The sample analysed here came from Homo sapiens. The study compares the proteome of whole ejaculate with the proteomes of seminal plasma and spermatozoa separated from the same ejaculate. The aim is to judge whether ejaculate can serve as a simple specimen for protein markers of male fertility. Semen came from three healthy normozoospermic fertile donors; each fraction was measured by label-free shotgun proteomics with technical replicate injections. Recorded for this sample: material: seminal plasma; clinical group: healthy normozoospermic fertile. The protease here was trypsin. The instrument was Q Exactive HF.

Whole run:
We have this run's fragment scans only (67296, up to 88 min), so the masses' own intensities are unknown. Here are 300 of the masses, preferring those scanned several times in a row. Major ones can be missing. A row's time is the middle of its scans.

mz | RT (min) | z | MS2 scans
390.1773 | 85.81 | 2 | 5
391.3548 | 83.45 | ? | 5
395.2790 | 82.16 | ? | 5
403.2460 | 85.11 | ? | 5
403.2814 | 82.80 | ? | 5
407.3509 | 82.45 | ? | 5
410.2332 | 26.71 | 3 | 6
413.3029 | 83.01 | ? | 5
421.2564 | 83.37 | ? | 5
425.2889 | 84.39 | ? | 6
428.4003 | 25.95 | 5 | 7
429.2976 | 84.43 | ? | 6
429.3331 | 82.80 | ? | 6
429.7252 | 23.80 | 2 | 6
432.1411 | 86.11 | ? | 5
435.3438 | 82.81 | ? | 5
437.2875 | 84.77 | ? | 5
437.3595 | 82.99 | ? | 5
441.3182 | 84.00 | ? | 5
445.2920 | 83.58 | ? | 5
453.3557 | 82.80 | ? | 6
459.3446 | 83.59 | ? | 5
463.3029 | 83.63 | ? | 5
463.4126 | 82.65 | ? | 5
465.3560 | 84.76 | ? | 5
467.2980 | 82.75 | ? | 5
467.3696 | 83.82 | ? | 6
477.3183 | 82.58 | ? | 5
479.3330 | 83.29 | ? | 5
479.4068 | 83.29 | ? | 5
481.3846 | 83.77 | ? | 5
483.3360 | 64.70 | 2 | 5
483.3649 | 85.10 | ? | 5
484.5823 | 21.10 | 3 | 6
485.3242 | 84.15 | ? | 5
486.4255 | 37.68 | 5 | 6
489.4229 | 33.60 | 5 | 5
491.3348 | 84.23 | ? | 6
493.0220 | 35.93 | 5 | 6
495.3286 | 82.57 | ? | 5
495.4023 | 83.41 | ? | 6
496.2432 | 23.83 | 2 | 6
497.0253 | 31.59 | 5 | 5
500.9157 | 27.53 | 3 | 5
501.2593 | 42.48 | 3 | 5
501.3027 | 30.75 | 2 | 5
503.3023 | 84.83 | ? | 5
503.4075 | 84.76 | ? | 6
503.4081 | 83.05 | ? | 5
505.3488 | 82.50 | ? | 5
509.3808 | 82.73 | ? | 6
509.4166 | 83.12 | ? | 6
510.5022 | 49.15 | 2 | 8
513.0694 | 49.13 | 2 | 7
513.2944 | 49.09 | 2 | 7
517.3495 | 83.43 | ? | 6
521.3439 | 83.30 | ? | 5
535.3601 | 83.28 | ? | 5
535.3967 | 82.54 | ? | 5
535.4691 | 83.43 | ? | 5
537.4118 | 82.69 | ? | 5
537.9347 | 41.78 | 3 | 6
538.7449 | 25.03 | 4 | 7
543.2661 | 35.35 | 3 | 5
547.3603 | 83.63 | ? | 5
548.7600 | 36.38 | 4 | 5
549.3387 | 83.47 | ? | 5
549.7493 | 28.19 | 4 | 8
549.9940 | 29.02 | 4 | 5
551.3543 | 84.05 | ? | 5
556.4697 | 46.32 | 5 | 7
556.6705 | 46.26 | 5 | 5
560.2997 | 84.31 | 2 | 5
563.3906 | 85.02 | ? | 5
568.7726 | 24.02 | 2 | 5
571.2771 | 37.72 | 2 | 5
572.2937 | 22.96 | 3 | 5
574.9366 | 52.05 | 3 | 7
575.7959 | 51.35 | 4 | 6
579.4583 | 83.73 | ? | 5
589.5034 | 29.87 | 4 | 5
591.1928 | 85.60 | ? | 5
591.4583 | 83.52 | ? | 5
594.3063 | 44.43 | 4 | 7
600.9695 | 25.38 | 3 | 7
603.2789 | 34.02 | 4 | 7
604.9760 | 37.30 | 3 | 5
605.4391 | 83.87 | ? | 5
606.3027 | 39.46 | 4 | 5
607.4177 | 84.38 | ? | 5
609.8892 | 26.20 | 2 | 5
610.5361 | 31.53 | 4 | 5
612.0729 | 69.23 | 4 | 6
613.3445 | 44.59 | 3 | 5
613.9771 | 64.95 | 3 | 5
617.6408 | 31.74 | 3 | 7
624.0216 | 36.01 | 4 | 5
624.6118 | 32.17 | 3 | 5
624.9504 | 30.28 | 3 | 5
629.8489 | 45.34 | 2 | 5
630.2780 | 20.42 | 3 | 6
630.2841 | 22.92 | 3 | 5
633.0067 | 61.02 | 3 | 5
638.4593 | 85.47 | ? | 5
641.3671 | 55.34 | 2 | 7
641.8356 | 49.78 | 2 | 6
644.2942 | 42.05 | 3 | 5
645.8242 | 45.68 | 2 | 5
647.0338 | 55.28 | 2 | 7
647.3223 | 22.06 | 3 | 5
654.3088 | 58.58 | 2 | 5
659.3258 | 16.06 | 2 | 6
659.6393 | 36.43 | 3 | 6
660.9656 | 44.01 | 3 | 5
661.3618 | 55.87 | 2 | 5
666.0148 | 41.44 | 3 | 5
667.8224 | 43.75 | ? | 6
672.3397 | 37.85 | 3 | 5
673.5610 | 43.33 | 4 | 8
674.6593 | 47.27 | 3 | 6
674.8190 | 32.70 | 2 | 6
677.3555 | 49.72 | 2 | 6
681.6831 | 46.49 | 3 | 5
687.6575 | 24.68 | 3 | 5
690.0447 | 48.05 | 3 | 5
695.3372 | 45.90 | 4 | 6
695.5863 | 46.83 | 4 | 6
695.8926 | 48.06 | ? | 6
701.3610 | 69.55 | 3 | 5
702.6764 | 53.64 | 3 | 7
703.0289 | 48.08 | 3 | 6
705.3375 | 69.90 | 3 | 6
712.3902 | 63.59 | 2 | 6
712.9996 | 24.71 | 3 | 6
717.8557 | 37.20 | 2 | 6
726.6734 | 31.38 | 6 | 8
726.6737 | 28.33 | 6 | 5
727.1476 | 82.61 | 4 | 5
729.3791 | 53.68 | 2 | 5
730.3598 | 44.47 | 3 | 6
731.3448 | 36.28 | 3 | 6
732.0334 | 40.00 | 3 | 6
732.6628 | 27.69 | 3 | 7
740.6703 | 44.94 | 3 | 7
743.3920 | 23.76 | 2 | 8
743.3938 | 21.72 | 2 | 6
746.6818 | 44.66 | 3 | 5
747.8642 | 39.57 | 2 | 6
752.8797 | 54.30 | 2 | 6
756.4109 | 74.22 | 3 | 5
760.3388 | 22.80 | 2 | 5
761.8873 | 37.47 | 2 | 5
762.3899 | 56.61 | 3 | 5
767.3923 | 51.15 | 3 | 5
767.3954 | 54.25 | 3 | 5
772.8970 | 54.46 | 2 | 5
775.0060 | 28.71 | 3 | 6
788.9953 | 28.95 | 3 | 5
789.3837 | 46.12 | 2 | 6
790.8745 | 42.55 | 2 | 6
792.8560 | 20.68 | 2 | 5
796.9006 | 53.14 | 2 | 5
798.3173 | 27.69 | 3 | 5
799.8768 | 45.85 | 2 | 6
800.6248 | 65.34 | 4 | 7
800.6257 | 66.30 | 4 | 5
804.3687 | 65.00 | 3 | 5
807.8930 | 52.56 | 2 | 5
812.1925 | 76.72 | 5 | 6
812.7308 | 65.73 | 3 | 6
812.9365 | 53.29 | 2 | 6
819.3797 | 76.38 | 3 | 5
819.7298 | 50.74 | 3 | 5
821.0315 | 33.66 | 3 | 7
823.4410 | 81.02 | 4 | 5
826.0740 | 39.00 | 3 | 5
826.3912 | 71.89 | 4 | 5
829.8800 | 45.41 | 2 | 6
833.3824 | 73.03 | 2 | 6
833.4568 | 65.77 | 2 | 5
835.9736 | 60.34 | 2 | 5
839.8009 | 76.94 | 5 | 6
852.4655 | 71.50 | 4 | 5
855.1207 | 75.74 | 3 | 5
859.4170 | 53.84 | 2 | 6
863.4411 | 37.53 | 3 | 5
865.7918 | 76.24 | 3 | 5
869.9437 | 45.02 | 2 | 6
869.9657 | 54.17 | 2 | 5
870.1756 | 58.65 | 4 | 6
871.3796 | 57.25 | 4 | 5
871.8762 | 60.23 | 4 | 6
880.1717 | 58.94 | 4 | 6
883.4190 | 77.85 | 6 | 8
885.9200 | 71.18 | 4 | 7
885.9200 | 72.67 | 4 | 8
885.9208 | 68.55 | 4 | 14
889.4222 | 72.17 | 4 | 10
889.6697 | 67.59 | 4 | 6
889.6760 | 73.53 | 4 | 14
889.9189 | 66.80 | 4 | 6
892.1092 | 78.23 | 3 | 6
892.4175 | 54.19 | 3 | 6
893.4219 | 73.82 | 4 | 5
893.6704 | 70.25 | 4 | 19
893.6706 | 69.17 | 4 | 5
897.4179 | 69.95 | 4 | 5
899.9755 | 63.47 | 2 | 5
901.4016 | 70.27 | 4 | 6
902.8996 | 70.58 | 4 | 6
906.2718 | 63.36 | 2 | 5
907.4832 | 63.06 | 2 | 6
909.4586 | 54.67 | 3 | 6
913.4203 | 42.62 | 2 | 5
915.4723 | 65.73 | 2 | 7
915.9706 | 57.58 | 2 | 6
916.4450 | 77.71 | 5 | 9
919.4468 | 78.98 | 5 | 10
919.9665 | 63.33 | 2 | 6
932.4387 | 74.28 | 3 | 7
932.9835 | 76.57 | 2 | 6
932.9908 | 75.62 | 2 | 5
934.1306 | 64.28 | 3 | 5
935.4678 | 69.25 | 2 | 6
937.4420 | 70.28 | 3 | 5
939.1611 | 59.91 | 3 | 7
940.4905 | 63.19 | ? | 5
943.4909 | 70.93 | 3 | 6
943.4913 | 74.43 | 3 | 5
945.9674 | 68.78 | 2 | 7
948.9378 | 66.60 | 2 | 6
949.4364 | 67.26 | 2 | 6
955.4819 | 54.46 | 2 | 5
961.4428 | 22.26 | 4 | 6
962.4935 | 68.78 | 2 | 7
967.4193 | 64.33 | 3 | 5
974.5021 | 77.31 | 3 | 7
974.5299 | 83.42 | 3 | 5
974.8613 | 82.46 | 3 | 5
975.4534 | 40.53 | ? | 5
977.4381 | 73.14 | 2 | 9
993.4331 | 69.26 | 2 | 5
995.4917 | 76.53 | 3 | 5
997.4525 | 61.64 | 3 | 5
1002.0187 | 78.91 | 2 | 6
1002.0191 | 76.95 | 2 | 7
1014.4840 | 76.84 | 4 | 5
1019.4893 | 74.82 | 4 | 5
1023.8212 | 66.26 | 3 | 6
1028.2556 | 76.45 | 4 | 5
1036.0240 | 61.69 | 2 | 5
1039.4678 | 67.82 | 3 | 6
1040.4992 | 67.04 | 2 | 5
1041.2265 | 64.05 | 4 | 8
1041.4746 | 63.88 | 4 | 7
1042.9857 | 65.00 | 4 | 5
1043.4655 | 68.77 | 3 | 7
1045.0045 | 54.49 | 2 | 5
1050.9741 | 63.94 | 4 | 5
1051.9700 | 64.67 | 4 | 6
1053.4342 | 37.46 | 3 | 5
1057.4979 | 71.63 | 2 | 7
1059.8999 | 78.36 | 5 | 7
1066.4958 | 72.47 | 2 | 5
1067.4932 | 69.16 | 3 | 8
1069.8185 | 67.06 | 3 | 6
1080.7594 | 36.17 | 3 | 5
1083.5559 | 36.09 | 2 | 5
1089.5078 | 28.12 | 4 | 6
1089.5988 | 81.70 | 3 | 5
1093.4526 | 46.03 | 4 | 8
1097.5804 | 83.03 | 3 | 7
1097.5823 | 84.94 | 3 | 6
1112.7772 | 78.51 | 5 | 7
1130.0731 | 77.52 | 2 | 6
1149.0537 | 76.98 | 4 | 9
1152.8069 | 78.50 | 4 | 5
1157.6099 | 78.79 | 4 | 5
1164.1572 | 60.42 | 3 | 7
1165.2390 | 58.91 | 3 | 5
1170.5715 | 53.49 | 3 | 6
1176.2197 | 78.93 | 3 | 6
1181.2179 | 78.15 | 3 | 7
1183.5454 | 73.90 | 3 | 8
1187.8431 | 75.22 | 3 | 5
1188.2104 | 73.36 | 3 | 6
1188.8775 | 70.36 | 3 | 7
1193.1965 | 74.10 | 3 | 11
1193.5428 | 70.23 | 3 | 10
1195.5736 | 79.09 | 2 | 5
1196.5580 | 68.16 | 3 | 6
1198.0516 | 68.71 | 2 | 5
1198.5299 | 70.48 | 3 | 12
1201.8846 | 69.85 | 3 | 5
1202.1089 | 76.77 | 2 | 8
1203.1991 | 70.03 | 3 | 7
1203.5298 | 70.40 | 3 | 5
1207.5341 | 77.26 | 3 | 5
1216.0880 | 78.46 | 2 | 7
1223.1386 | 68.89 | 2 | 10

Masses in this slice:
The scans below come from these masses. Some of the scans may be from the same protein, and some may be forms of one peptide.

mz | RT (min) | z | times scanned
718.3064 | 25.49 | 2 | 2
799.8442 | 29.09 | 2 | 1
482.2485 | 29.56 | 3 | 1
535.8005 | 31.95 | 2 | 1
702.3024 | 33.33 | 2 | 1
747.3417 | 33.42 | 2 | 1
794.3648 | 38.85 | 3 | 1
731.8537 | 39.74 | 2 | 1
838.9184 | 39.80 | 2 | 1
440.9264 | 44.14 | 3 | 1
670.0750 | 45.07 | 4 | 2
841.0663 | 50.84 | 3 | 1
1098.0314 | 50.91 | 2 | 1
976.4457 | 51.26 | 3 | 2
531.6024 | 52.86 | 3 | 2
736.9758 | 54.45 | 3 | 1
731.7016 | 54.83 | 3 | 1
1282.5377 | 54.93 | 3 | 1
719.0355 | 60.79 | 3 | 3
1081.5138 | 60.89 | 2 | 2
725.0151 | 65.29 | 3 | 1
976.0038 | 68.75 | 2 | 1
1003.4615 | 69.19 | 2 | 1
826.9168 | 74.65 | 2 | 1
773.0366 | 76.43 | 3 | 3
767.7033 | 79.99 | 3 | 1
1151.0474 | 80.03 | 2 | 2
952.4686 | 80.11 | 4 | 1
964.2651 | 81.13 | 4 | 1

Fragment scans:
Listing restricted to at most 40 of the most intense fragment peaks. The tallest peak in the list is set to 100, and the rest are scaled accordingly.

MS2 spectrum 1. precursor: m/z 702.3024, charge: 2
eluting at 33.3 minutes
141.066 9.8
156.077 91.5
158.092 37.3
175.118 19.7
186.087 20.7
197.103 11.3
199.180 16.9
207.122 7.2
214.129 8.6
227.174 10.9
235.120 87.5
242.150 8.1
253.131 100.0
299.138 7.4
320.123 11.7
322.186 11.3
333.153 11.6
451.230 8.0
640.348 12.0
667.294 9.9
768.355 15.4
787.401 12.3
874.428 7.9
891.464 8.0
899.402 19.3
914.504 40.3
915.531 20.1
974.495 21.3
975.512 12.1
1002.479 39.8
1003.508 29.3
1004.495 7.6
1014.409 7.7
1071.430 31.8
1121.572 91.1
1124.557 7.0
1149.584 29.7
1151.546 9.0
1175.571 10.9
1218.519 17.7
Annotated peaks: a(2) at 158.09, y(1) at 175.12, b(2) at 186.09, FGD internal at 320.12, y(2) at 322.19, b(3) at 333.15, y(3) at 451.23, y(5) at 667.29, y(6) at 768.36, y(7) at 899.40, y(8) at 1014.41, y(9) at 1071.43, y(10) at 1218.52
Top candidate: NAFGDMTSEEFR 99%
From: Procathepsin L (CTSL, P07711)

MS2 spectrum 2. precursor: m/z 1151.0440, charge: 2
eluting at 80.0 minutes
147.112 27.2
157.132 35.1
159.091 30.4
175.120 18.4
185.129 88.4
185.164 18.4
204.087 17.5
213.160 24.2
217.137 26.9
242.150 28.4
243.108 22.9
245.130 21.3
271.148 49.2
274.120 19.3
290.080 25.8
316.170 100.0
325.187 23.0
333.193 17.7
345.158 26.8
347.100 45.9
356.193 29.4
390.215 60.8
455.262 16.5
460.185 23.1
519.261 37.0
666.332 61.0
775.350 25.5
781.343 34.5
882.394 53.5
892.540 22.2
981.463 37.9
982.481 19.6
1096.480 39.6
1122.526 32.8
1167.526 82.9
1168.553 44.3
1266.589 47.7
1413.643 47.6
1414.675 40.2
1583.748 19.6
Annotated peaks: y(1) at 147.11, a(2) at 157.13, imm(W) at 159.09, b(2) at 185.13, LM-CO internal at 217.14, LM internal at 245.13, LC(+57.02) internal at 274.12, C(+57.02)E internal at 290.08, b(3) at 316.17, y(2) at 333.19, C(+57.02)EG internal at 347.10, y(3) at 390.22, LC(+57.02)EG internal at 460.19, y(4) at 519.26, y(5) at 666.33, b(7) at 775.35, y(6) at 781.34, y(7) at 882.39, y(8) at 981.46, y(9) at 1096.48, y(10) at 1167.53, y(11) at 1266.59, y(12) at 1413.64, y(14) at 1583.75
Top candidate: ALMLC(+57.02)EGLFVADVTDFEGWK 90%
From: Galectin-3-binding protein (LGALS3BP, Q08380)

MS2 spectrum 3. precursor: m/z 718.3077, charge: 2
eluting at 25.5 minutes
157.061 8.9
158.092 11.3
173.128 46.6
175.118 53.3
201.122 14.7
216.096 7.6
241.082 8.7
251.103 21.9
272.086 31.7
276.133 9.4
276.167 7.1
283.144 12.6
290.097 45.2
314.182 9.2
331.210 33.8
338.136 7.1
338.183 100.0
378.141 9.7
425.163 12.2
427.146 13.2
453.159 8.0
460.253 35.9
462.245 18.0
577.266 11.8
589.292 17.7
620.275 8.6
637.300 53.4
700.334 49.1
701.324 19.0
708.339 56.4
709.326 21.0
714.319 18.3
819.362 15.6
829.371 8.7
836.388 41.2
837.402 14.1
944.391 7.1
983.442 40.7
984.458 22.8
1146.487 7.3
Annotated peaks: b(2)-H2O at 157.06, y(1)-NH3 at 158.09, y(1) at 175.12, b(3)-H2O at 272.09, FQ internal at 276.13, b(3) at 290.10, y(2) at 338.18, a(4) at 425.16, b(4) at 453.16, y(5)-NH3 at 620.28, y(5) at 637.30, y(6) at 708.34, y(7)-NH3 at 819.36, y(7) at 836.39, y(8) at 983.44
Top candidate: SSDYFQAPSDYR 99%
From: Galectin-3-binding protein (LGALS3BP, Q08380)

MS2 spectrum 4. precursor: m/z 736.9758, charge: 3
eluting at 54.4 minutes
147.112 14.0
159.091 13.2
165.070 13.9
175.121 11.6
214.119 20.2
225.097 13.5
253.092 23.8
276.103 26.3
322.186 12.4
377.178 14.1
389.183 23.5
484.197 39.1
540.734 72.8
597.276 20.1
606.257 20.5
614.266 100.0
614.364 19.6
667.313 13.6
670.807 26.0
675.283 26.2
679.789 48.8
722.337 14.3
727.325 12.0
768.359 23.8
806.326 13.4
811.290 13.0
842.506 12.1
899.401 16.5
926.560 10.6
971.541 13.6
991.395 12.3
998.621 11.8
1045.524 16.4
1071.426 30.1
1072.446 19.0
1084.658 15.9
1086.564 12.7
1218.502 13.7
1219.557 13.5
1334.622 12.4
Compared with scan 1, this peptide measures about 805.32 Da heavier. Shared peaks include scan 1's y(1), y(2), y(6), y(7), y(9) and y(10). Moved by the same mass: that scan's b(2) to 991.40 (b(9) here).
Annotated peaks: y(1) at 175.12, b(2) at 225.10, y(2) at 322.19, y(5) at 667.31, b(6) at 675.28, y(6) at 768.36, b(7) at 806.33, y(7) at 899.40, b(9) at 991.40, y(9) at 1071.43, y(10) at 1218.50
Top candidate: HSFTMAMNAFGDMTSEEFR 99%
From: Procathepsin L (CTSL, P07711)

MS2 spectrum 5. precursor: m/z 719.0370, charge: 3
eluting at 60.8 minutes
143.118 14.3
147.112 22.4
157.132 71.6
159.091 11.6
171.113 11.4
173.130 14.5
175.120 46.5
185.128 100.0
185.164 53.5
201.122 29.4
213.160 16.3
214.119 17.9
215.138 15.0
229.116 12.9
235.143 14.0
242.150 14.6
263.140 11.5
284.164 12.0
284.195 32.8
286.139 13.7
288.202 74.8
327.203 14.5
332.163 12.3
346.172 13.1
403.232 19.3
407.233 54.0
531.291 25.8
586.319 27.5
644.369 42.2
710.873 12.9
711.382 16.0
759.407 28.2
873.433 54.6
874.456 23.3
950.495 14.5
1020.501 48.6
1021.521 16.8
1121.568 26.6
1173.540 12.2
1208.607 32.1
Annotated peaks: a(2) at 157.13, SI-CO internal at 173.13, y(1) at 175.12, b(2) at 185.13, LV-CO internal at 185.16, SI internal at 201.12, LV internal at 213.16, IT internal at 215.14, VY-CO internal at 235.14, LQ internal at 242.15, VY internal at 263.14, b(3) at 284.20, y(2) at 288.20, y(3) at 403.23, y(4) at 531.29, y(5) at 644.37, y(6) at 759.41, y(7) at 873.43, y(8) at 1020.50, y(9) at 1121.57, y(10) at 1208.61
Top candidate: ALVYSITAQSTFNDLQDLR 99%
From: Ras-related protein Rap-1A (RAP1A, P62834) (or a close relative)

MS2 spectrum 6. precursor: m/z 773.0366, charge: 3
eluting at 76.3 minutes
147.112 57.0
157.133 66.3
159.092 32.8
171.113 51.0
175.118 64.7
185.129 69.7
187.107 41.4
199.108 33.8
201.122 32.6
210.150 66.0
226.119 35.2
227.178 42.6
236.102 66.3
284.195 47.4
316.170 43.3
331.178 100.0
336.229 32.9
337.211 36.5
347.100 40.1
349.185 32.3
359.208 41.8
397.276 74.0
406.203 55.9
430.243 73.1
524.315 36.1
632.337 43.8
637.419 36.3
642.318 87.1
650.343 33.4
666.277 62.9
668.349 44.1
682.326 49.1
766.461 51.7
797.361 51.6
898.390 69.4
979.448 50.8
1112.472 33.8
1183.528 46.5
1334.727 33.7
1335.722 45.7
Compared with scan 2, this peptide measures about 16.01 Da heavier. The peaks in common include that scan's b(2), b(3) and y(1). Moved by the same mass: that scan's y(6) to 797.36, y(7) to 898.39, y(9) to 1112.47, y(10) to 1183.53.
Annotated peaks: y(1) at 147.11, a(2) at 157.13, imm(W) at 159.09, b(2) at 185.13, b(3) at 316.17, y(2)-H2O at 331.18, C(+57.02)EG internal at 347.10, y(2) at 349.19, y(3) at 406.20, y(5) at 682.33, y(6) at 797.36, y(7) at 898.39, y(8)-H2O at 979.45, y(9) at 1112.47, y(10) at 1183.53
Top candidate: ALMLC(+57.02)EGLFVADVTDFEGW(+15.99)K 90%
From: Galectin-3-binding protein (LGALS3BP, Q08380)

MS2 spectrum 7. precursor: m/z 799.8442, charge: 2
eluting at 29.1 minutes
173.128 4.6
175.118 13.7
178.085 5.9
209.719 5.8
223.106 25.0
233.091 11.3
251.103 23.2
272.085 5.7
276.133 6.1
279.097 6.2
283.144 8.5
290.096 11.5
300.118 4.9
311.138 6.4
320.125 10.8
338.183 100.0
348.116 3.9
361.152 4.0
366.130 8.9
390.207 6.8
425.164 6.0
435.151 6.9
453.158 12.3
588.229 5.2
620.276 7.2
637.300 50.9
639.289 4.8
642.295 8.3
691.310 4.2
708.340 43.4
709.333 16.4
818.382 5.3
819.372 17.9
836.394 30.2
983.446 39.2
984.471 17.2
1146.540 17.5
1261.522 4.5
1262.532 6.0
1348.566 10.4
Compared with scan 3, the neutral mass is about 163.07 Da heavier. Recurring here: scan 3's y(1), y(2), y(5), y(6), y(7) and y(8). Shifted by that mass: that scan's b(3) to 453.16 (b(4) here).
Annotated peaks: y(1) at 175.12, a(2) at 223.11, b(2)-H2O at 233.09, b(2) at 251.10, FQ internal at 276.13, DY internal at 279.10, YF-CO internal at 283.14, PSD internal at 300.12, YF internal at 311.14, b(3)-H2O at 320.13, y(2) at 338.18, SDY internal at 366.13, b(4)-H2O at 435.15, b(4) at 453.16, y(5)-NH3 at 620.28, y(5) at 637.30, y(6)-NH3 at 691.31, y(6) at 708.34, y(7)-H2O at 818.38, y(7)-NH3 at 819.37, y(7) at 836.39, y(8) at 983.45, y(9) at 1146.54, b(11) at 1261.52, b(11) iso1 at 1262.53, y(11) at 1348.57
Top candidate: YSSDYFQAPSDYR 99%
From: Galectin-3-binding protein (LGALS3BP, Q08380)

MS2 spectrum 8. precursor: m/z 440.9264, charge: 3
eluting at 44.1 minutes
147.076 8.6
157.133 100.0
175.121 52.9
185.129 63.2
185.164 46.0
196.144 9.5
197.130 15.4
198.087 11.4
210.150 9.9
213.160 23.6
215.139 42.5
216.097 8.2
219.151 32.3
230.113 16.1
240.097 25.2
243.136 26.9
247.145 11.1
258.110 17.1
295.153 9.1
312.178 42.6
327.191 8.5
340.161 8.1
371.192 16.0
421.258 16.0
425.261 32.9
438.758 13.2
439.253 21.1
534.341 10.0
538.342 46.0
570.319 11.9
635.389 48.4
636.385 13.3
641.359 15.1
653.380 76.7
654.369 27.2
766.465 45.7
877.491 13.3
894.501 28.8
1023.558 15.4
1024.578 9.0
Annotated peaks: a(2) at 157.13, y(1) at 175.12, b(2) at 185.13, LE-CO internal at 215.14, EQ-CO internal at 230.11, EQ-H2O internal at 240.10, LE internal at 243.14, EQ internal at 258.11, y(2)-NH3 at 295.15, y(2) at 312.18, y(5) 2+ at 327.19, LEQ internal at 371.19, y(3) at 425.26, y(7)-H2O 2+ at 438.76, y(7)-NH3 2+ at 439.25, y(4) at 538.34, y(5) at 653.38, y(6) at 766.47, y(7)-NH3 at 877.49, y(7) at 894.50, y(8) at 1023.56
Top candidate: LALEQIDLIHR 99%
From: Dipeptidase 3 (DPEP3, Q9H4B8)

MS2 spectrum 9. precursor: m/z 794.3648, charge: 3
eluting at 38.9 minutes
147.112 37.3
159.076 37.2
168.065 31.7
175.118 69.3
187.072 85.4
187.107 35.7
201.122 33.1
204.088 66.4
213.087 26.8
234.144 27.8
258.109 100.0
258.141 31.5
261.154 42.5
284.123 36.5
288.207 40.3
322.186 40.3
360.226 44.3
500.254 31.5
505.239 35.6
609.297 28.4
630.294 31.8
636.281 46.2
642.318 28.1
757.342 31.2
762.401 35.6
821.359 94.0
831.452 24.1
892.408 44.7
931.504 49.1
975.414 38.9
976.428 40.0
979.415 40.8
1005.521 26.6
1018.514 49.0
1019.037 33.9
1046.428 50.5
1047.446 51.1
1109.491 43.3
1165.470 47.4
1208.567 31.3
Annotated peaks: a(2) at 159.08, y(1) at 175.12, b(2) at 187.07, b(3) at 258.11, y(4) at 505.24, y(5) at 636.28, y(7) at 821.36, y(8) at 892.41, y(9) at 979.42, y(11) at 1165.47
Top candidate: GEAVAASGAAAAAAFGESAGQMSNER 90%
From: Protein FAM177A1 (FAM177A1, Q8N128)

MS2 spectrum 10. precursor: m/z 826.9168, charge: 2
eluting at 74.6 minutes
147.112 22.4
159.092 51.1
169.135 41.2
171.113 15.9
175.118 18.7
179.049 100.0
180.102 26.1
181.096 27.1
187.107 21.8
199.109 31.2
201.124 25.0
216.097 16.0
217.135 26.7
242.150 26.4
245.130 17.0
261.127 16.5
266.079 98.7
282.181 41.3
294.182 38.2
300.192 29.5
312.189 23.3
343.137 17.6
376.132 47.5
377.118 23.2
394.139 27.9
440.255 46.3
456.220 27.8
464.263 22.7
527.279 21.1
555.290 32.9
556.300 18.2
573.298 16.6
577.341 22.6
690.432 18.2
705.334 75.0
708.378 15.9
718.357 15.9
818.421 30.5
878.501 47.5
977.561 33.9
Annotated peaks: imm(W) at 159.09, PT-CO internal at 171.11, y(1) at 179.05, PT-H2O internal at 181.10, b(2) at 187.11, PT internal at 199.11, SL internal at 201.12, QS internal at 216.10, IQ internal at 242.15, y(2) at 266.08, SLV-H2O internal at 282.18, LPT-H2O internal at 294.18, SLV internal at 300.19, LPT internal at 312.19, y(3)-H2O at 376.13, y(3)-NH3 at 377.12, y(3) at 394.14, PTIQS internal at 527.28, b(5)-H2O at 555.29, b(5) at 573.30, y(6) at 705.33, y(7) at 818.42
Top candidate: VSWSLVYLPTIQSC(+57.02) 99%
From: Galectin-3-binding protein (LGALS3BP, Q08380)

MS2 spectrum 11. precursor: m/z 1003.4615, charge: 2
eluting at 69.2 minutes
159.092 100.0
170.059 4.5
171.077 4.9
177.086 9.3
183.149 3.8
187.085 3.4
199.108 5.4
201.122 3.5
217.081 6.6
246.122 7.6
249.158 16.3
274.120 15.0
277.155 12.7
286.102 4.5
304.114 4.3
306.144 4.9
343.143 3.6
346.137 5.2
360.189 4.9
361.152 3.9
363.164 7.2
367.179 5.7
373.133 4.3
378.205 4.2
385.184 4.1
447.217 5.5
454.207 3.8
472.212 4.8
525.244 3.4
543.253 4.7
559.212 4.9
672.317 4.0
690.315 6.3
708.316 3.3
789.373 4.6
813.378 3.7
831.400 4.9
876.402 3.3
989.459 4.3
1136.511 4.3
Annotated peaks: imm(W) at 159.09, y(2) at 177.09, PT internal at 199.11, VT internal at 201.12, TD internal at 217.08, WS-CO internal at 246.12, a(2) at 249.16, WS internal at 274.12, b(2) at 277.16, TDS-H2O internal at 286.10, TDS internal at 304.11, SAF internal at 306.14, SSW-H2O internal at 343.14, b(3)-H2O at 360.19, SSW internal at 361.15, y(3) at 363.16, PTW-H2O internal at 367.18, b(3) at 378.21, PTW internal at 385.18, b(4)-H2O at 447.22, PTWSA internal at 543.25, b(7)-H2O at 831.40, b(9)-H2O at 989.46
Top candidate: IYTSPTWSAFVTDSSWSA 60%
From: Galectin-3-binding protein (LGALS3BP, Q08380), if the peptide is right

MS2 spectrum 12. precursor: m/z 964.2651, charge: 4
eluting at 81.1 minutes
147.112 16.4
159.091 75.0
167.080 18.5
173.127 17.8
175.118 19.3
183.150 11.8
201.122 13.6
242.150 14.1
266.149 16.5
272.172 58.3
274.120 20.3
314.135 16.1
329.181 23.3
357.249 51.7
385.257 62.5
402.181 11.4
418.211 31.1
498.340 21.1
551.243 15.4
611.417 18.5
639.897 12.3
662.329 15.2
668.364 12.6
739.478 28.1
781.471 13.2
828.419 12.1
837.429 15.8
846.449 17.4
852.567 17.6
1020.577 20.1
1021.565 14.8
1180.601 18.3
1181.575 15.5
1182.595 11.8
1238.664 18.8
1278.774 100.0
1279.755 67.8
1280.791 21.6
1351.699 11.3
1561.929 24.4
Annotated peaks: imm(W) at 159.09, y(1) at 175.12, LQ internal at 242.15, y(2) at 272.17, b(2) at 274.12, PTD internal at 314.14, y(3) at 385.26, C(+57.02)LQ internal at 402.18, y(4) at 498.34, y(5) at 611.42, y(11) 2+ at 639.90, b(5) at 662.33, PTDLLQ internal at 668.36, y(6) at 739.48, y(14) 2+ at 781.47, b(7) at 846.45, y(7) at 852.57, y(11) at 1278.77, y(14) at 1561.93
Top candidate: LC(+57.02)LQFLAWNFEALTQAEAWPSVPTDLLQLLLPR 90%
From: Galectin-3-binding protein (LGALS3BP, Q08380)

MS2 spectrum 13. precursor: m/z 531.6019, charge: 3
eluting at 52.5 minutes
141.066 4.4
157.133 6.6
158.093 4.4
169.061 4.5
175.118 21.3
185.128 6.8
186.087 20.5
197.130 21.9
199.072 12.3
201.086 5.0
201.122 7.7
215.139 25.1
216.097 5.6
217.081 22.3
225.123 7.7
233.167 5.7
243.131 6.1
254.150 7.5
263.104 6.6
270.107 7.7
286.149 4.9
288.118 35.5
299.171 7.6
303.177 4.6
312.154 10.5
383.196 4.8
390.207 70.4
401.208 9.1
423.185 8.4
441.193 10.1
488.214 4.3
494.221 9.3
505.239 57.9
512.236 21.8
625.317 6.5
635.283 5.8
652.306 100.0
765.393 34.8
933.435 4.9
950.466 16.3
Annotated peaks: AL-CO internal at 157.13, y(1)-NH3 at 158.09, y(1) at 175.12, AL internal at 185.13, GQ internal at 186.09, SE-H2O internal at 199.07, EA internal at 201.09, LS internal at 201.12, a(2) at 215.14, SQ internal at 216.10, SE internal at 217.08, b(2)-H2O at 225.12, b(2) at 243.13, FD internal at 263.10, SEA-H2O internal at 270.11, y(2)-NH3 at 286.15, SEA internal at 288.12, LGQ internal at 299.17, y(2) at 303.18, b(3)-H2O at 312.15, y(6) 2+ at 383.20, y(3) at 390.21, b(4)-H2O at 441.19, y(4)-NH3 at 488.21, y(4) at 505.24, b(5)-H2O at 512.24, b(6)-H2O at 625.32, y(5)-NH3 at 635.28, y(5) at 652.31, y(6) at 765.39, y(8)-NH3 at 933.44, y(8) at 950.47
Top candidate: ELSEALGQIFDSQR 99%
From: Galectin-3-binding protein (LGALS3BP, Q08380)

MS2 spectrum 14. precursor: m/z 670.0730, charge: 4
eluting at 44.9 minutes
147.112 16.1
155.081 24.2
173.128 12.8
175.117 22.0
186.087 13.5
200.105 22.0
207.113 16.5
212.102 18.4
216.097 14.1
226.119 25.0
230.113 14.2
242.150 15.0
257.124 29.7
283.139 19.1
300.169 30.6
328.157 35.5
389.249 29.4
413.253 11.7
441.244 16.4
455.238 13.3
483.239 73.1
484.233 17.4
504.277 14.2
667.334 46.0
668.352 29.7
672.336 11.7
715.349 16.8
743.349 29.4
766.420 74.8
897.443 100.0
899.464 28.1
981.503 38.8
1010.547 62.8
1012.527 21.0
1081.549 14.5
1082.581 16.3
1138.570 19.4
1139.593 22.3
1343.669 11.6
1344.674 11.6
Annotated peaks: y(1) at 147.11, a(3) at 455.24, b(3) at 483.24, y(11) 2+ at 672.34, a(5) at 715.35, b(5) at 743.35, y(8) at 981.50, y(11) at 1343.67, y(11) iso1 at 1344.67
Top candidate: RYYPYQSFQTPQHPSFLFQDK 80%
From: Galectin-3-binding protein (LGALS3BP, Q08380), if the peptide is right

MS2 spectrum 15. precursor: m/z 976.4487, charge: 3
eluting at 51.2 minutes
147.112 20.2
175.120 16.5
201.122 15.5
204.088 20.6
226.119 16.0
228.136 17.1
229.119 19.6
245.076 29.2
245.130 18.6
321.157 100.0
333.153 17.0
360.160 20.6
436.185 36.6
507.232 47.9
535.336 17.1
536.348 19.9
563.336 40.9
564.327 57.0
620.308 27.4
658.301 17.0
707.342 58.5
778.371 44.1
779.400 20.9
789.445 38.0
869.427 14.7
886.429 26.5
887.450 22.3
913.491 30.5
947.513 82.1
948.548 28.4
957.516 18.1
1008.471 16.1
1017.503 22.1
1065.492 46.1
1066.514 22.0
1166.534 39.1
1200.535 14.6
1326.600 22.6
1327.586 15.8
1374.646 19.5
Annotated peaks: y(1) at 147.11, SL internal at 201.12, VQ internal at 228.14, LD internal at 229.12, DE internal at 245.08, IM internal at 245.13, y(2) at 321.16, FGQ internal at 333.15, MLD internal at 360.16, y(3) at 436.19, y(4) at 507.23, y(5) at 620.31, b(8)-H2O at 658.30, y(6) at 707.34, y(7) at 778.37, b(10)-NH3 at 869.43, b(10) at 886.43, y(9) at 1008.47, y(10) at 1065.49, y(11) at 1166.53, b(14) at 1374.65
Top candidate: AAFGQGSGPIMLDEVQC(+57.02)TGTEASLADC(+71.04)K 40%
From: Galectin-3-binding protein (LGALS3BP, Q08380), if the peptide is right

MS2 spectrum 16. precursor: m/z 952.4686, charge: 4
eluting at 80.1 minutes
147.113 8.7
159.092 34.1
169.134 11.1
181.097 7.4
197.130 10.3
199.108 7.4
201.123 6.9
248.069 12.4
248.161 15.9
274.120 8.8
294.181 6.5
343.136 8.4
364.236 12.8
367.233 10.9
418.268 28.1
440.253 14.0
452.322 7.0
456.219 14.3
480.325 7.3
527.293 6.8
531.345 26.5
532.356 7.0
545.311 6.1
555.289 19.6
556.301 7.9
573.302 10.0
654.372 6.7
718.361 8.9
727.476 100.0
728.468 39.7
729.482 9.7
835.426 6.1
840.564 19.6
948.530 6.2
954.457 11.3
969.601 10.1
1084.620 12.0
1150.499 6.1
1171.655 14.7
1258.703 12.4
Annotated peaks: y(1) at 147.11, imm(W) at 159.09, PV-CO internal at 169.13, PT-H2O internal at 181.10, PV internal at 197.13, PT internal at 199.11, y(4)-NH3 2+ at 201.12, SC(+57.02) internal at 248.07, y(2) at 248.16, SW internal at 274.12, y(7) 2+ at 364.24, PVLG internal at 367.23, y(4) at 418.27, PTIQ internal at 440.25, y(5) at 531.35, a(5) at 545.31, b(5)-H2O at 555.29, b(5) at 573.30, b(6)-H2O at 654.37, y(7) at 727.48, b(7) at 835.43, y(8) at 840.56, b(8) at 948.53, y(9) at 969.60, y(10) at 1084.62, y(11) at 1171.66, y(12) at 1258.70
Top candidate: VSWSLVYLPTIQSC(+57.02)WNYGFSC(+57.02)SSDELPVLGLTK 90%
From: Galectin-3-binding protein (LGALS3BP, Q08380)

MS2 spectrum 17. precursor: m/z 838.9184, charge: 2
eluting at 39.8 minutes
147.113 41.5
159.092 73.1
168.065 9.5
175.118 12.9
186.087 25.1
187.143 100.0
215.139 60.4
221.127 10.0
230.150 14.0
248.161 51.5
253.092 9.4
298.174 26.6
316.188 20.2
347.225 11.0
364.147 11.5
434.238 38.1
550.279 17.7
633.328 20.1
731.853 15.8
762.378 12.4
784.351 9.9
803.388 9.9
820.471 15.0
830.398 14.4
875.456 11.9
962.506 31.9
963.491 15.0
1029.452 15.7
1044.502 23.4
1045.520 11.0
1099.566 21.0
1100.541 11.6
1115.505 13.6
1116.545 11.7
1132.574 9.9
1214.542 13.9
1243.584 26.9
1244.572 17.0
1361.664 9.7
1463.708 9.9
Annotated peaks: y(1) at 147.11, imm(W) at 159.09, a(2) at 187.14, b(2) at 215.14, y(2)-H2O at 230.15, y(2) at 248.16, DH internal at 253.09, b(3)-H2O at 298.17, b(3) at 316.19, y(3) at 434.24, y(9) 2+ at 550.28, y(5) at 633.33, y(12) 2+ at 731.85, y(6) at 762.38, b(7)-H2O at 784.35, precursor-NH3 2+ at 830.40, y(7) at 875.46, y(8) at 962.51, b(9) at 1044.50, y(9) at 1099.57, b(11) at 1243.58, y(11) at 1361.66
Top candidate: TLTFDHSLEAQWTK 99%
From: Procathepsin L (CTSL, P07711)

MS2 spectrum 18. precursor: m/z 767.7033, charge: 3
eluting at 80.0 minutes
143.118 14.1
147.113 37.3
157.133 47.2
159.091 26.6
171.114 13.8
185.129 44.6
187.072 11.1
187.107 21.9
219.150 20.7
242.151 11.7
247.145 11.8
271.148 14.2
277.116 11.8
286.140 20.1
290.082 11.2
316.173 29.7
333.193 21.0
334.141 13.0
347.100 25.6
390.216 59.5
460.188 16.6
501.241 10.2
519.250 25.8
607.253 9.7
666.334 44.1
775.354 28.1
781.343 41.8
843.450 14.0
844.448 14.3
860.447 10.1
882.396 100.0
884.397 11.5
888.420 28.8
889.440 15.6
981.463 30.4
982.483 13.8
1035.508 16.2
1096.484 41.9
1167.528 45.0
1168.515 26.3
The same neutral mass as scan 2, in a different charge state and at about the same time. Recurring here: scan 2's y(3), y(4), y(5), y(6), y(7), y(8), y(9) and y(10).
Annotated peaks: GL-CO internal at 143.12, y(1) at 147.11, a(2) at 157.13, imm(W) at 159.09, GL internal at 171.11, b(2) at 185.13, EG internal at 187.07, FV-CO internal at 219.15, FV internal at 247.15, FE internal at 277.12, VAD internal at 286.14, C(+57.02)E internal at 290.08, b(3) at 316.17, y(2) at 333.19, FEG internal at 334.14, C(+57.02)EG internal at 347.10, y(3) at 390.22, LC(+57.02)EG internal at 460.19, y(4)-H2O at 501.24, y(4) at 519.25, y(5) at 666.33, b(7) at 775.35, y(6) at 781.34, y(7) at 882.40, b(8) at 888.42, y(8) at 981.46, b(9) at 1035.51, y(9) at 1096.48, y(10) at 1167.53
Top candidate: ALMLC(+57.02)EGLFVADVTDFEGWK 99%
From: Galectin-3-binding protein (LGALS3BP, Q08380)

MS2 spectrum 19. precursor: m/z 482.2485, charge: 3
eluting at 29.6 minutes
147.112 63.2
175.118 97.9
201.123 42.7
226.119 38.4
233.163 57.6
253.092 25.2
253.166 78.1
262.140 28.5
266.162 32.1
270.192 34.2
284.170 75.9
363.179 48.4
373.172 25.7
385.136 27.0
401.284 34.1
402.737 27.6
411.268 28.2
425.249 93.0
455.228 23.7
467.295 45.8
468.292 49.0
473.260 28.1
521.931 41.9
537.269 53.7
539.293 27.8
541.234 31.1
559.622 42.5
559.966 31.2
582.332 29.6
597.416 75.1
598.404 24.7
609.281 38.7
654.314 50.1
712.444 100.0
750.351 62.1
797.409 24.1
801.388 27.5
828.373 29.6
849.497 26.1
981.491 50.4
Annotated peaks: y(1) at 147.11, y(2) at 262.14, y(3)-NH3 at 373.17, y(4) at 537.27, y(6) at 797.41, y(8) at 981.49
Top candidate: TPQHPSFLFQDK 75%
From: Galectin-3-binding protein (LGALS3BP, Q08380), if the peptide is right

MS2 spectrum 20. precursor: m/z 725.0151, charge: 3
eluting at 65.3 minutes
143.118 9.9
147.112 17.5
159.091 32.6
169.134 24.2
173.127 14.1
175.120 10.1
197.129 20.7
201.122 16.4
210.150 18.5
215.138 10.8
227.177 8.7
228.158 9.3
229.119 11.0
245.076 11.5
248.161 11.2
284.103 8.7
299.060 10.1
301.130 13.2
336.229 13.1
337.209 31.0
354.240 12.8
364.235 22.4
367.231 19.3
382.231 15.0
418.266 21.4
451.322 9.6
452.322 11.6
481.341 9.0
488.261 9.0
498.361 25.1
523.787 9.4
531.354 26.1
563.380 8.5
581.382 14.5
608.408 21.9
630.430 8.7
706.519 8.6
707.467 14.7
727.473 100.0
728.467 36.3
Against scan 16, this peptide measures about 1633.82 Da lighter. Shared peaks include that scan's y(1), y(2), y(4), y(5), y(7) and y(7) 2+.
Annotated peaks: y(1) at 147.11, imm(W) at 159.09, y(4)-NH3 2+ at 201.12, y(2) at 248.16, b(2)-NH3 at 284.10, b(2) at 301.13, y(7) 2+ at 364.24, PVLG internal at 367.23, y(4) at 418.27, y(5) at 531.35, y(6) at 630.43, y(7) at 727.47
Top candidate: WNYGFSC(+57.02)SSDELPVLGLTK 90%
From: Galectin-3-binding protein (LGALS3BP, Q08380)

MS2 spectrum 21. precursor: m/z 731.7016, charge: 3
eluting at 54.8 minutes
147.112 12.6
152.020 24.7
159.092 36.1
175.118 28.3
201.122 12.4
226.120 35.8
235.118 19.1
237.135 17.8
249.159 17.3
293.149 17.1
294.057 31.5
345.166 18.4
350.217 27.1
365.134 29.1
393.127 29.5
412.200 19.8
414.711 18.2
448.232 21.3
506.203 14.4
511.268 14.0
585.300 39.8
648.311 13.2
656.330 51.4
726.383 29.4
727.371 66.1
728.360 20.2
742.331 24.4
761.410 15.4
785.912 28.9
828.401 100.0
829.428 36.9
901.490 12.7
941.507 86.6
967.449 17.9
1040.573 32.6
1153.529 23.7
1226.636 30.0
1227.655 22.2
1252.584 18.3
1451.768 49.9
Annotated peaks: no ion series assigned
Top candidate: not identified

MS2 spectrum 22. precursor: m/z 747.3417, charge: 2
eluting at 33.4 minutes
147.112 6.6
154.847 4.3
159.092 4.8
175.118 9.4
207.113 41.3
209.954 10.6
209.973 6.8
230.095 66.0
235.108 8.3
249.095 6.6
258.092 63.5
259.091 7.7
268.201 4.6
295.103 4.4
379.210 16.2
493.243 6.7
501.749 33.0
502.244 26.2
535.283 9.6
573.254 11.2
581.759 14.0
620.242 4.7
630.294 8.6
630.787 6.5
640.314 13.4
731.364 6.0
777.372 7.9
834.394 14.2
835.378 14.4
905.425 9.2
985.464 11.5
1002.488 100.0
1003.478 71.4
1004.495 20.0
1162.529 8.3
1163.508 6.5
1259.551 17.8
Annotated peaks: y(1) at 175.12, a(2) at 207.11, b(2) at 235.11, y(3) at 379.21, y(4) at 493.24, y(9) 2+ at 501.75, y(10)-NH3 2+ at 573.25, y(10) 2+ at 581.76, y(11) 2+ at 630.29, y(5) at 640.31, y(6) at 777.37, y(7) at 834.39, y(8) at 905.43, y(9)-NH3 at 985.46, y(9) at 1002.49, y(10) at 1162.53, y(11) at 1259.55
Top candidate: SFPC(+57.02)PAGHFNGFR 99%
From: Galectin-3-binding protein (LGALS3BP, Q08380)

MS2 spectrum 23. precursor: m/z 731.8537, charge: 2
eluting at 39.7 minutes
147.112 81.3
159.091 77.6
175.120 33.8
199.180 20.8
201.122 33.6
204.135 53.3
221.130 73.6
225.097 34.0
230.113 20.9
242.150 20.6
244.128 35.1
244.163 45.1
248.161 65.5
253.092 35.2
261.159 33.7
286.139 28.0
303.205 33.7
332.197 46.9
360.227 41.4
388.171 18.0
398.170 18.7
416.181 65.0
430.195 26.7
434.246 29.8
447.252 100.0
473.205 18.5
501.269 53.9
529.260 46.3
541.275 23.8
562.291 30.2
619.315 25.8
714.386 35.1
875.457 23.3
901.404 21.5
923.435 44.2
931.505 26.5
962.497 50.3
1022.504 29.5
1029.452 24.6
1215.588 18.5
Compared with scan 17, the neutral mass is about 214.13 Da lighter. Shared peaks include that scan's y(1), y(2), y(3), y(7) and y(8). Moved by the same mass: that scan's b(11) to 1029.45 (b(9) here).
Annotated peaks: y(1) at 147.11, imm(W) at 159.09, a(2) at 221.13, y(2) at 248.16, y(3) at 434.25, y(9)-H2O 2+ at 541.28, y(4) at 562.29, y(7) at 875.46, b(8) at 901.40, y(8) at 962.50, b(9) at 1029.45
Top candidate: TFDHSLEAQWTK 99%
From: Procathepsin L (CTSL, P07711)

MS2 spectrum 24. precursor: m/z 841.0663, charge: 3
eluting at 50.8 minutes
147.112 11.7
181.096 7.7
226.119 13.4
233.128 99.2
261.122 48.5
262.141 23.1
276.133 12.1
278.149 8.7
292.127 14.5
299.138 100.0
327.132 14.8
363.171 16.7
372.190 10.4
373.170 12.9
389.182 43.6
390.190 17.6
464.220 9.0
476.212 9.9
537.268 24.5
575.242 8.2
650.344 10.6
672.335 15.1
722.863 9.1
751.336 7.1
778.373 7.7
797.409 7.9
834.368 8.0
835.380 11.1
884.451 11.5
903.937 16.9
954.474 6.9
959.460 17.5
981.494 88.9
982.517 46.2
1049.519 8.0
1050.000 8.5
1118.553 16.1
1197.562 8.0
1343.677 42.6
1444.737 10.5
Annotated peaks: y(1) at 147.11, PQ internal at 226.12, YP-CO internal at 233.13, YP internal at 261.12, y(2) at 262.14, FQ internal at 276.13, YQ internal at 292.13, a(2) at 299.14, b(2) at 327.13, y(3)-H2O at 372.19, y(3)-NH3 at 373.17, PYQ internal at 389.18, TPQH internal at 464.22, PYQS internal at 476.21, y(4) at 537.27, y(5) at 650.34, y(11) 2+ at 672.34, y(12) 2+ at 722.86, PYQSFQ internal at 751.34, y(13)-NH3 2+ at 778.37, y(6) at 797.41, precursor-NH3 3+ at 835.38, y(7) at 884.45, y(15) 2+ at 903.94, y(16)-NH3 2+ at 959.46, y(8) at 981.49, y(17) 2+ at 1049.52, y(9) at 1118.55, y(11) at 1343.68, y(12) at 1444.74
Top candidate: YYPYQSFQTPQHPSFLFQDK 99%
From: Galectin-3-binding protein (LGALS3BP, Q08380)

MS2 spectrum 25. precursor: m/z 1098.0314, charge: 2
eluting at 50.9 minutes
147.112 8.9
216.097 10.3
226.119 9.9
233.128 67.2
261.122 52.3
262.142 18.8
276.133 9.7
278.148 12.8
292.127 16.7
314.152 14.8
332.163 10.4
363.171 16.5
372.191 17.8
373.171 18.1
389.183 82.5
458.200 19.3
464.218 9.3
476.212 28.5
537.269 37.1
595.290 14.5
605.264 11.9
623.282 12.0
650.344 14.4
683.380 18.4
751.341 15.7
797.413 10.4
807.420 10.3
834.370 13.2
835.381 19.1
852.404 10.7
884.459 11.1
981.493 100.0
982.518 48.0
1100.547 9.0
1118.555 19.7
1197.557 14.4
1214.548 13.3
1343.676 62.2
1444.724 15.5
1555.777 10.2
Against scan 24, this peptide measures about 326.13 Da lighter. Recurring here: scan 24's y(4), y(5), y(6), y(7), y(8), y(9), y(11) and y(12).
Annotated peaks: y(1) at 147.11, QS internal at 216.10, PQ internal at 226.12, a(2) at 233.13, b(2) at 261.12, y(2) at 262.14, FQ internal at 276.13, YQ internal at 292.13, y(3)-H2O at 372.19, y(3)-NH3 at 373.17, b(3) at 389.18, b(4)-H2O at 458.20, b(4) at 476.21, y(4) at 537.27, a(5) at 595.29, b(5)-H2O at 605.26, b(5) at 623.28, y(5) at 650.34, b(6) at 751.34, y(6) at 797.41, b(7)-H2O at 834.37, b(7) at 852.40, y(7) at 884.46, y(8) at 981.49, y(9)-H2O at 1100.55, y(9) at 1118.56, b(10) at 1214.55, y(11) at 1343.68, y(12) at 1444.72, y(13)-NH3 at 1555.78
Top candidate: PYQSFQTPQHPSFLFQDK 99%
From: Galectin-3-binding protein (LGALS3BP, Q08380)

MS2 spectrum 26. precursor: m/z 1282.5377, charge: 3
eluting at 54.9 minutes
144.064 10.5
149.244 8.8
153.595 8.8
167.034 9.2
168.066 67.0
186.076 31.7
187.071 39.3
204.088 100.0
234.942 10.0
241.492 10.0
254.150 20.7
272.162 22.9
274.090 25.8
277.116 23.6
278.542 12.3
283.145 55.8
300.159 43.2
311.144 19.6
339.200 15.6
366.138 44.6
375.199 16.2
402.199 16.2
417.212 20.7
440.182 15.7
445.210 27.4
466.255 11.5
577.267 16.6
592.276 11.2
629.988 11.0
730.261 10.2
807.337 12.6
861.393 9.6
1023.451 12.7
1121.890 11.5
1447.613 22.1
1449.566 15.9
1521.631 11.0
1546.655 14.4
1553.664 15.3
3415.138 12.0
Annotated peaks: b(2) at 187.07, a(3) at 272.16, b(3) at 300.16, y(3) at 375.20, YFE internal at 440.18, b(4)-H2O at 445.21, y(5) at 577.27, b(5)-H2O at 592.28, y(7) at 807.34, y(13) at 1447.61, y(14) at 1546.66
Top candidate: EGIYFEPDC(+57.02)SSEDM(+15.99)DHGVLVVGYGFESTESDNNK isolated at M+3 55%
From: Procathepsin L (CTSL, P07711), if the peptide is right

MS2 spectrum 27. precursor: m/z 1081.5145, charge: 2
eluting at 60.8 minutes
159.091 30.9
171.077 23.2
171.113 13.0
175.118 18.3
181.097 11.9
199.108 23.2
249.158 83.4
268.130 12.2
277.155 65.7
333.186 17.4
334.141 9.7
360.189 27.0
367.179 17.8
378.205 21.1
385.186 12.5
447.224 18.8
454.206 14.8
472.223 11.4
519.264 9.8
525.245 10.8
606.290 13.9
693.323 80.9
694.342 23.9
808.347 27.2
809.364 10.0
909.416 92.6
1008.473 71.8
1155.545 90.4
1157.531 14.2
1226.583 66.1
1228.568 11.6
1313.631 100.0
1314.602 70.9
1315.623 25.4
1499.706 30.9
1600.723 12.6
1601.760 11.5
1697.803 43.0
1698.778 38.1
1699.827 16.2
Annotated peaks: imm(W) at 159.09, PT-CO internal at 171.11, y(1) at 175.12, PT-H2O internal at 181.10, PT internal at 199.11, a(2) at 249.16, b(2) at 277.16, y(3) at 333.19, b(3)-H2O at 360.19, PTW-H2O internal at 367.18, b(3) at 378.21, PTW internal at 385.19, b(4)-H2O at 447.22, y(4) at 519.26, y(5) at 606.29, y(6) at 693.32, y(7) at 808.35, y(8) at 909.42, y(9) at 1008.47, y(10) at 1155.55, y(11) at 1226.58, y(12) at 1313.63, y(13) at 1499.71, y(14) at 1600.72, y(15) at 1697.80
Top candidate: IYTSPTWSAFVTDSSWSAR 99%
From: Galectin-3-binding protein (LGALS3BP, Q08380)

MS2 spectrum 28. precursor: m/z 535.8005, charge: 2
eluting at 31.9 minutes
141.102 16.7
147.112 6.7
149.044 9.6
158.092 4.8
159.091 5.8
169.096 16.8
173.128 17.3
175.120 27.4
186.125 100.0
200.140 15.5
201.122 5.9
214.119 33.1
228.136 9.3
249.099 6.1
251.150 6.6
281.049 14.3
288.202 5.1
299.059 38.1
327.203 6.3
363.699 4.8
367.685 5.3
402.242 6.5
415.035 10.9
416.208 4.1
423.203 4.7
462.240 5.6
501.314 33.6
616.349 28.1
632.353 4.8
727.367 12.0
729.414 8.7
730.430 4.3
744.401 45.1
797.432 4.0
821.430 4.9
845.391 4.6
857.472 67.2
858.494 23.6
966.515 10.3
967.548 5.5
Annotated peaks: y(1)-NH3 at 158.09, y(1) at 175.12, a(2) at 186.13, NL-CO internal at 200.14, b(2) at 214.12, NL internal at 228.14, y(2) at 288.20, b(3) at 327.20, y(6)-H2O 2+ at 363.70, y(3) at 402.24, y(4) at 501.31, y(5) at 616.35, y(6)-NH3 at 727.37, y(6) at 744.40, y(7) at 857.47
Top candidate: NVLQDVNLR 99%
From: Dipeptidase 3 (DPEP3, Q9H4B8)

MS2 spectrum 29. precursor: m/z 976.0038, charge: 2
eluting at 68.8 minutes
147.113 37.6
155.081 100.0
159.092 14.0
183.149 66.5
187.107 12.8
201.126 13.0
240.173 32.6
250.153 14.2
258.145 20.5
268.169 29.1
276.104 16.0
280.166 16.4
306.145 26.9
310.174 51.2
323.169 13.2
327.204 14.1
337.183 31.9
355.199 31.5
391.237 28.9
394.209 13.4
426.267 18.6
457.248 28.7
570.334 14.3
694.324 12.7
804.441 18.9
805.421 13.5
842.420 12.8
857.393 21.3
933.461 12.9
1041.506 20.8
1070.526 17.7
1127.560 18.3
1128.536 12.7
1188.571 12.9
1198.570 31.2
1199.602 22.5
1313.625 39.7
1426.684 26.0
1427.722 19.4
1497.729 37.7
Annotated peaks: y(1) at 147.11, b(2) at 155.08, SV internal at 187.11, a(3) at 240.17, b(3)-H2O at 250.15, SVA internal at 258.15, b(3) at 268.17, y(2) at 310.17, a(4) at 327.20, b(4)-H2O at 337.18, b(4) at 355.20, y(3) at 457.25, y(4) at 570.33, y(6) at 804.44, y(15) 2+ at 842.42, y(7) at 933.46, y(8) at 1070.53, y(9) at 1127.56, y(10) at 1198.57, y(11) at 1313.63, y(12) at 1426.68, y(13) at 1497.73
Top candidate: GPISVAIDAGHESFLFYK 99%
From: Procathepsin L (CTSL, P07711)

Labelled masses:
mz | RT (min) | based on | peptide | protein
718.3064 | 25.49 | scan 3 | SSDYFQAPSDYR | LGALS3BP
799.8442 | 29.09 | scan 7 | YSSDYFQAPSDYR | LGALS3BP
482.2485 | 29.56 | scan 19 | TPQHPSFLFQDK (uncertain) | LGALS3BP, if the peptide is right
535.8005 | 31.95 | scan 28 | NVLQDVNLR | DPEP3
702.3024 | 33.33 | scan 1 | NAFGDMTSEEFR | CTSL
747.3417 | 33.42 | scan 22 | SFPC(+57.02)PAGHFNGFR | LGALS3BP
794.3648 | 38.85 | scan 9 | GEAVAASGAAAAAAFGESAGQMSNER | FAM177A1
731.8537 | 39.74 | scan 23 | TFDHSLEAQWTK | CTSL
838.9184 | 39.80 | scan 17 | TLTFDHSLEAQWTK | CTSL
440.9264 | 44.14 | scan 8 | LALEQIDLIHR | DPEP3
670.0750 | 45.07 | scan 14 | RYYPYQSFQTPQHPSFLFQDK (uncertain) | LGALS3BP, if the peptide is right
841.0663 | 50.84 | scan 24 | YYPYQSFQTPQHPSFLFQDK | LGALS3BP
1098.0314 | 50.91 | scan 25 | PYQSFQTPQHPSFLFQDK | LGALS3BP
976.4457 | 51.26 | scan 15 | AAFGQGSGPIMLDEVQC(+57.02)TGTEASLADC(+71.04)K (only a guess) | LGALS3BP, if the peptide is right
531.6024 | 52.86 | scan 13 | ELSEALGQIFDSQR | LGALS3BP
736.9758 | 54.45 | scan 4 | HSFTMAMNAFGDMTSEEFR | CTSL
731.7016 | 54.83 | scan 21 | unknown | -
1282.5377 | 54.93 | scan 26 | EGIYFEPDC(+57.02)SSEDM(+15.99)DHGVLVVGYGFESTESDNNK isolated at M+3 (uncertain) | CTSL, if the peptide is right
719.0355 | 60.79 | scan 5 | ALVYSITAQSTFNDLQDLR | RAP1A (or a close relative)
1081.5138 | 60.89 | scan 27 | IYTSPTWSAFVTDSSWSAR | LGALS3BP
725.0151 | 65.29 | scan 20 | WNYGFSC(+57.02)SSDELPVLGLTK | LGALS3BP
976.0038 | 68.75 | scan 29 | GPISVAIDAGHESFLFYK | CTSL
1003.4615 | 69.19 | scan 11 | IYTSPTWSAFVTDSSWSA (uncertain) | LGALS3BP, if the peptide is right
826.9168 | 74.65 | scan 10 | VSWSLVYLPTIQSC(+57.02) | LGALS3BP
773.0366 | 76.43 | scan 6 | ALMLC(+57.02)EGLFVADVTDFEGW(+15.99)K | LGALS3BP
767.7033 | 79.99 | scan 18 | ALMLC(+57.02)EGLFVADVTDFEGWK | LGALS3BP
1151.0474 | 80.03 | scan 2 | ALMLC(+57.02)EGLFVADVTDFEGWK | LGALS3BP
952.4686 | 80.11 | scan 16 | VSWSLVYLPTIQSC(+57.02)WNYGFSC(+57.02)SSDELPVLGLTK | LGALS3BP
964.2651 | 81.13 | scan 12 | LC(+57.02)LQFLAWNFEALTQAEAWPSVPTDLLQLLLPR | LGALS3BP

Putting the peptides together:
- Scans 1, 4, 17, 23 and 29: 5 peptides of Procathepsin L (CTSL, P07711). These scans cover residues 18-31, 71-89 and 243-260 of its 333 residues. Scan 26 may belong here too.
- Scans 2, 3, 6, 7, 10, 12, 13, 16, 18, 20, 22, 24, 25 and 27: 12 peptides of Galectin-3-binding protein (LGALS3BP, Q08380). These scans cover residues 138-151, 278-310, 408-426, 442-474, 476-508, 522-541 and 558-570 of its 585 residues. Scans 11, 14, 15 and 19 may belong here too.
- Scans 8 and 28: 2 peptides of Dipeptidase 3 (DPEP3, Q9H4B8). These scans cover residues 110-118 and 156-166 of its 488 residues.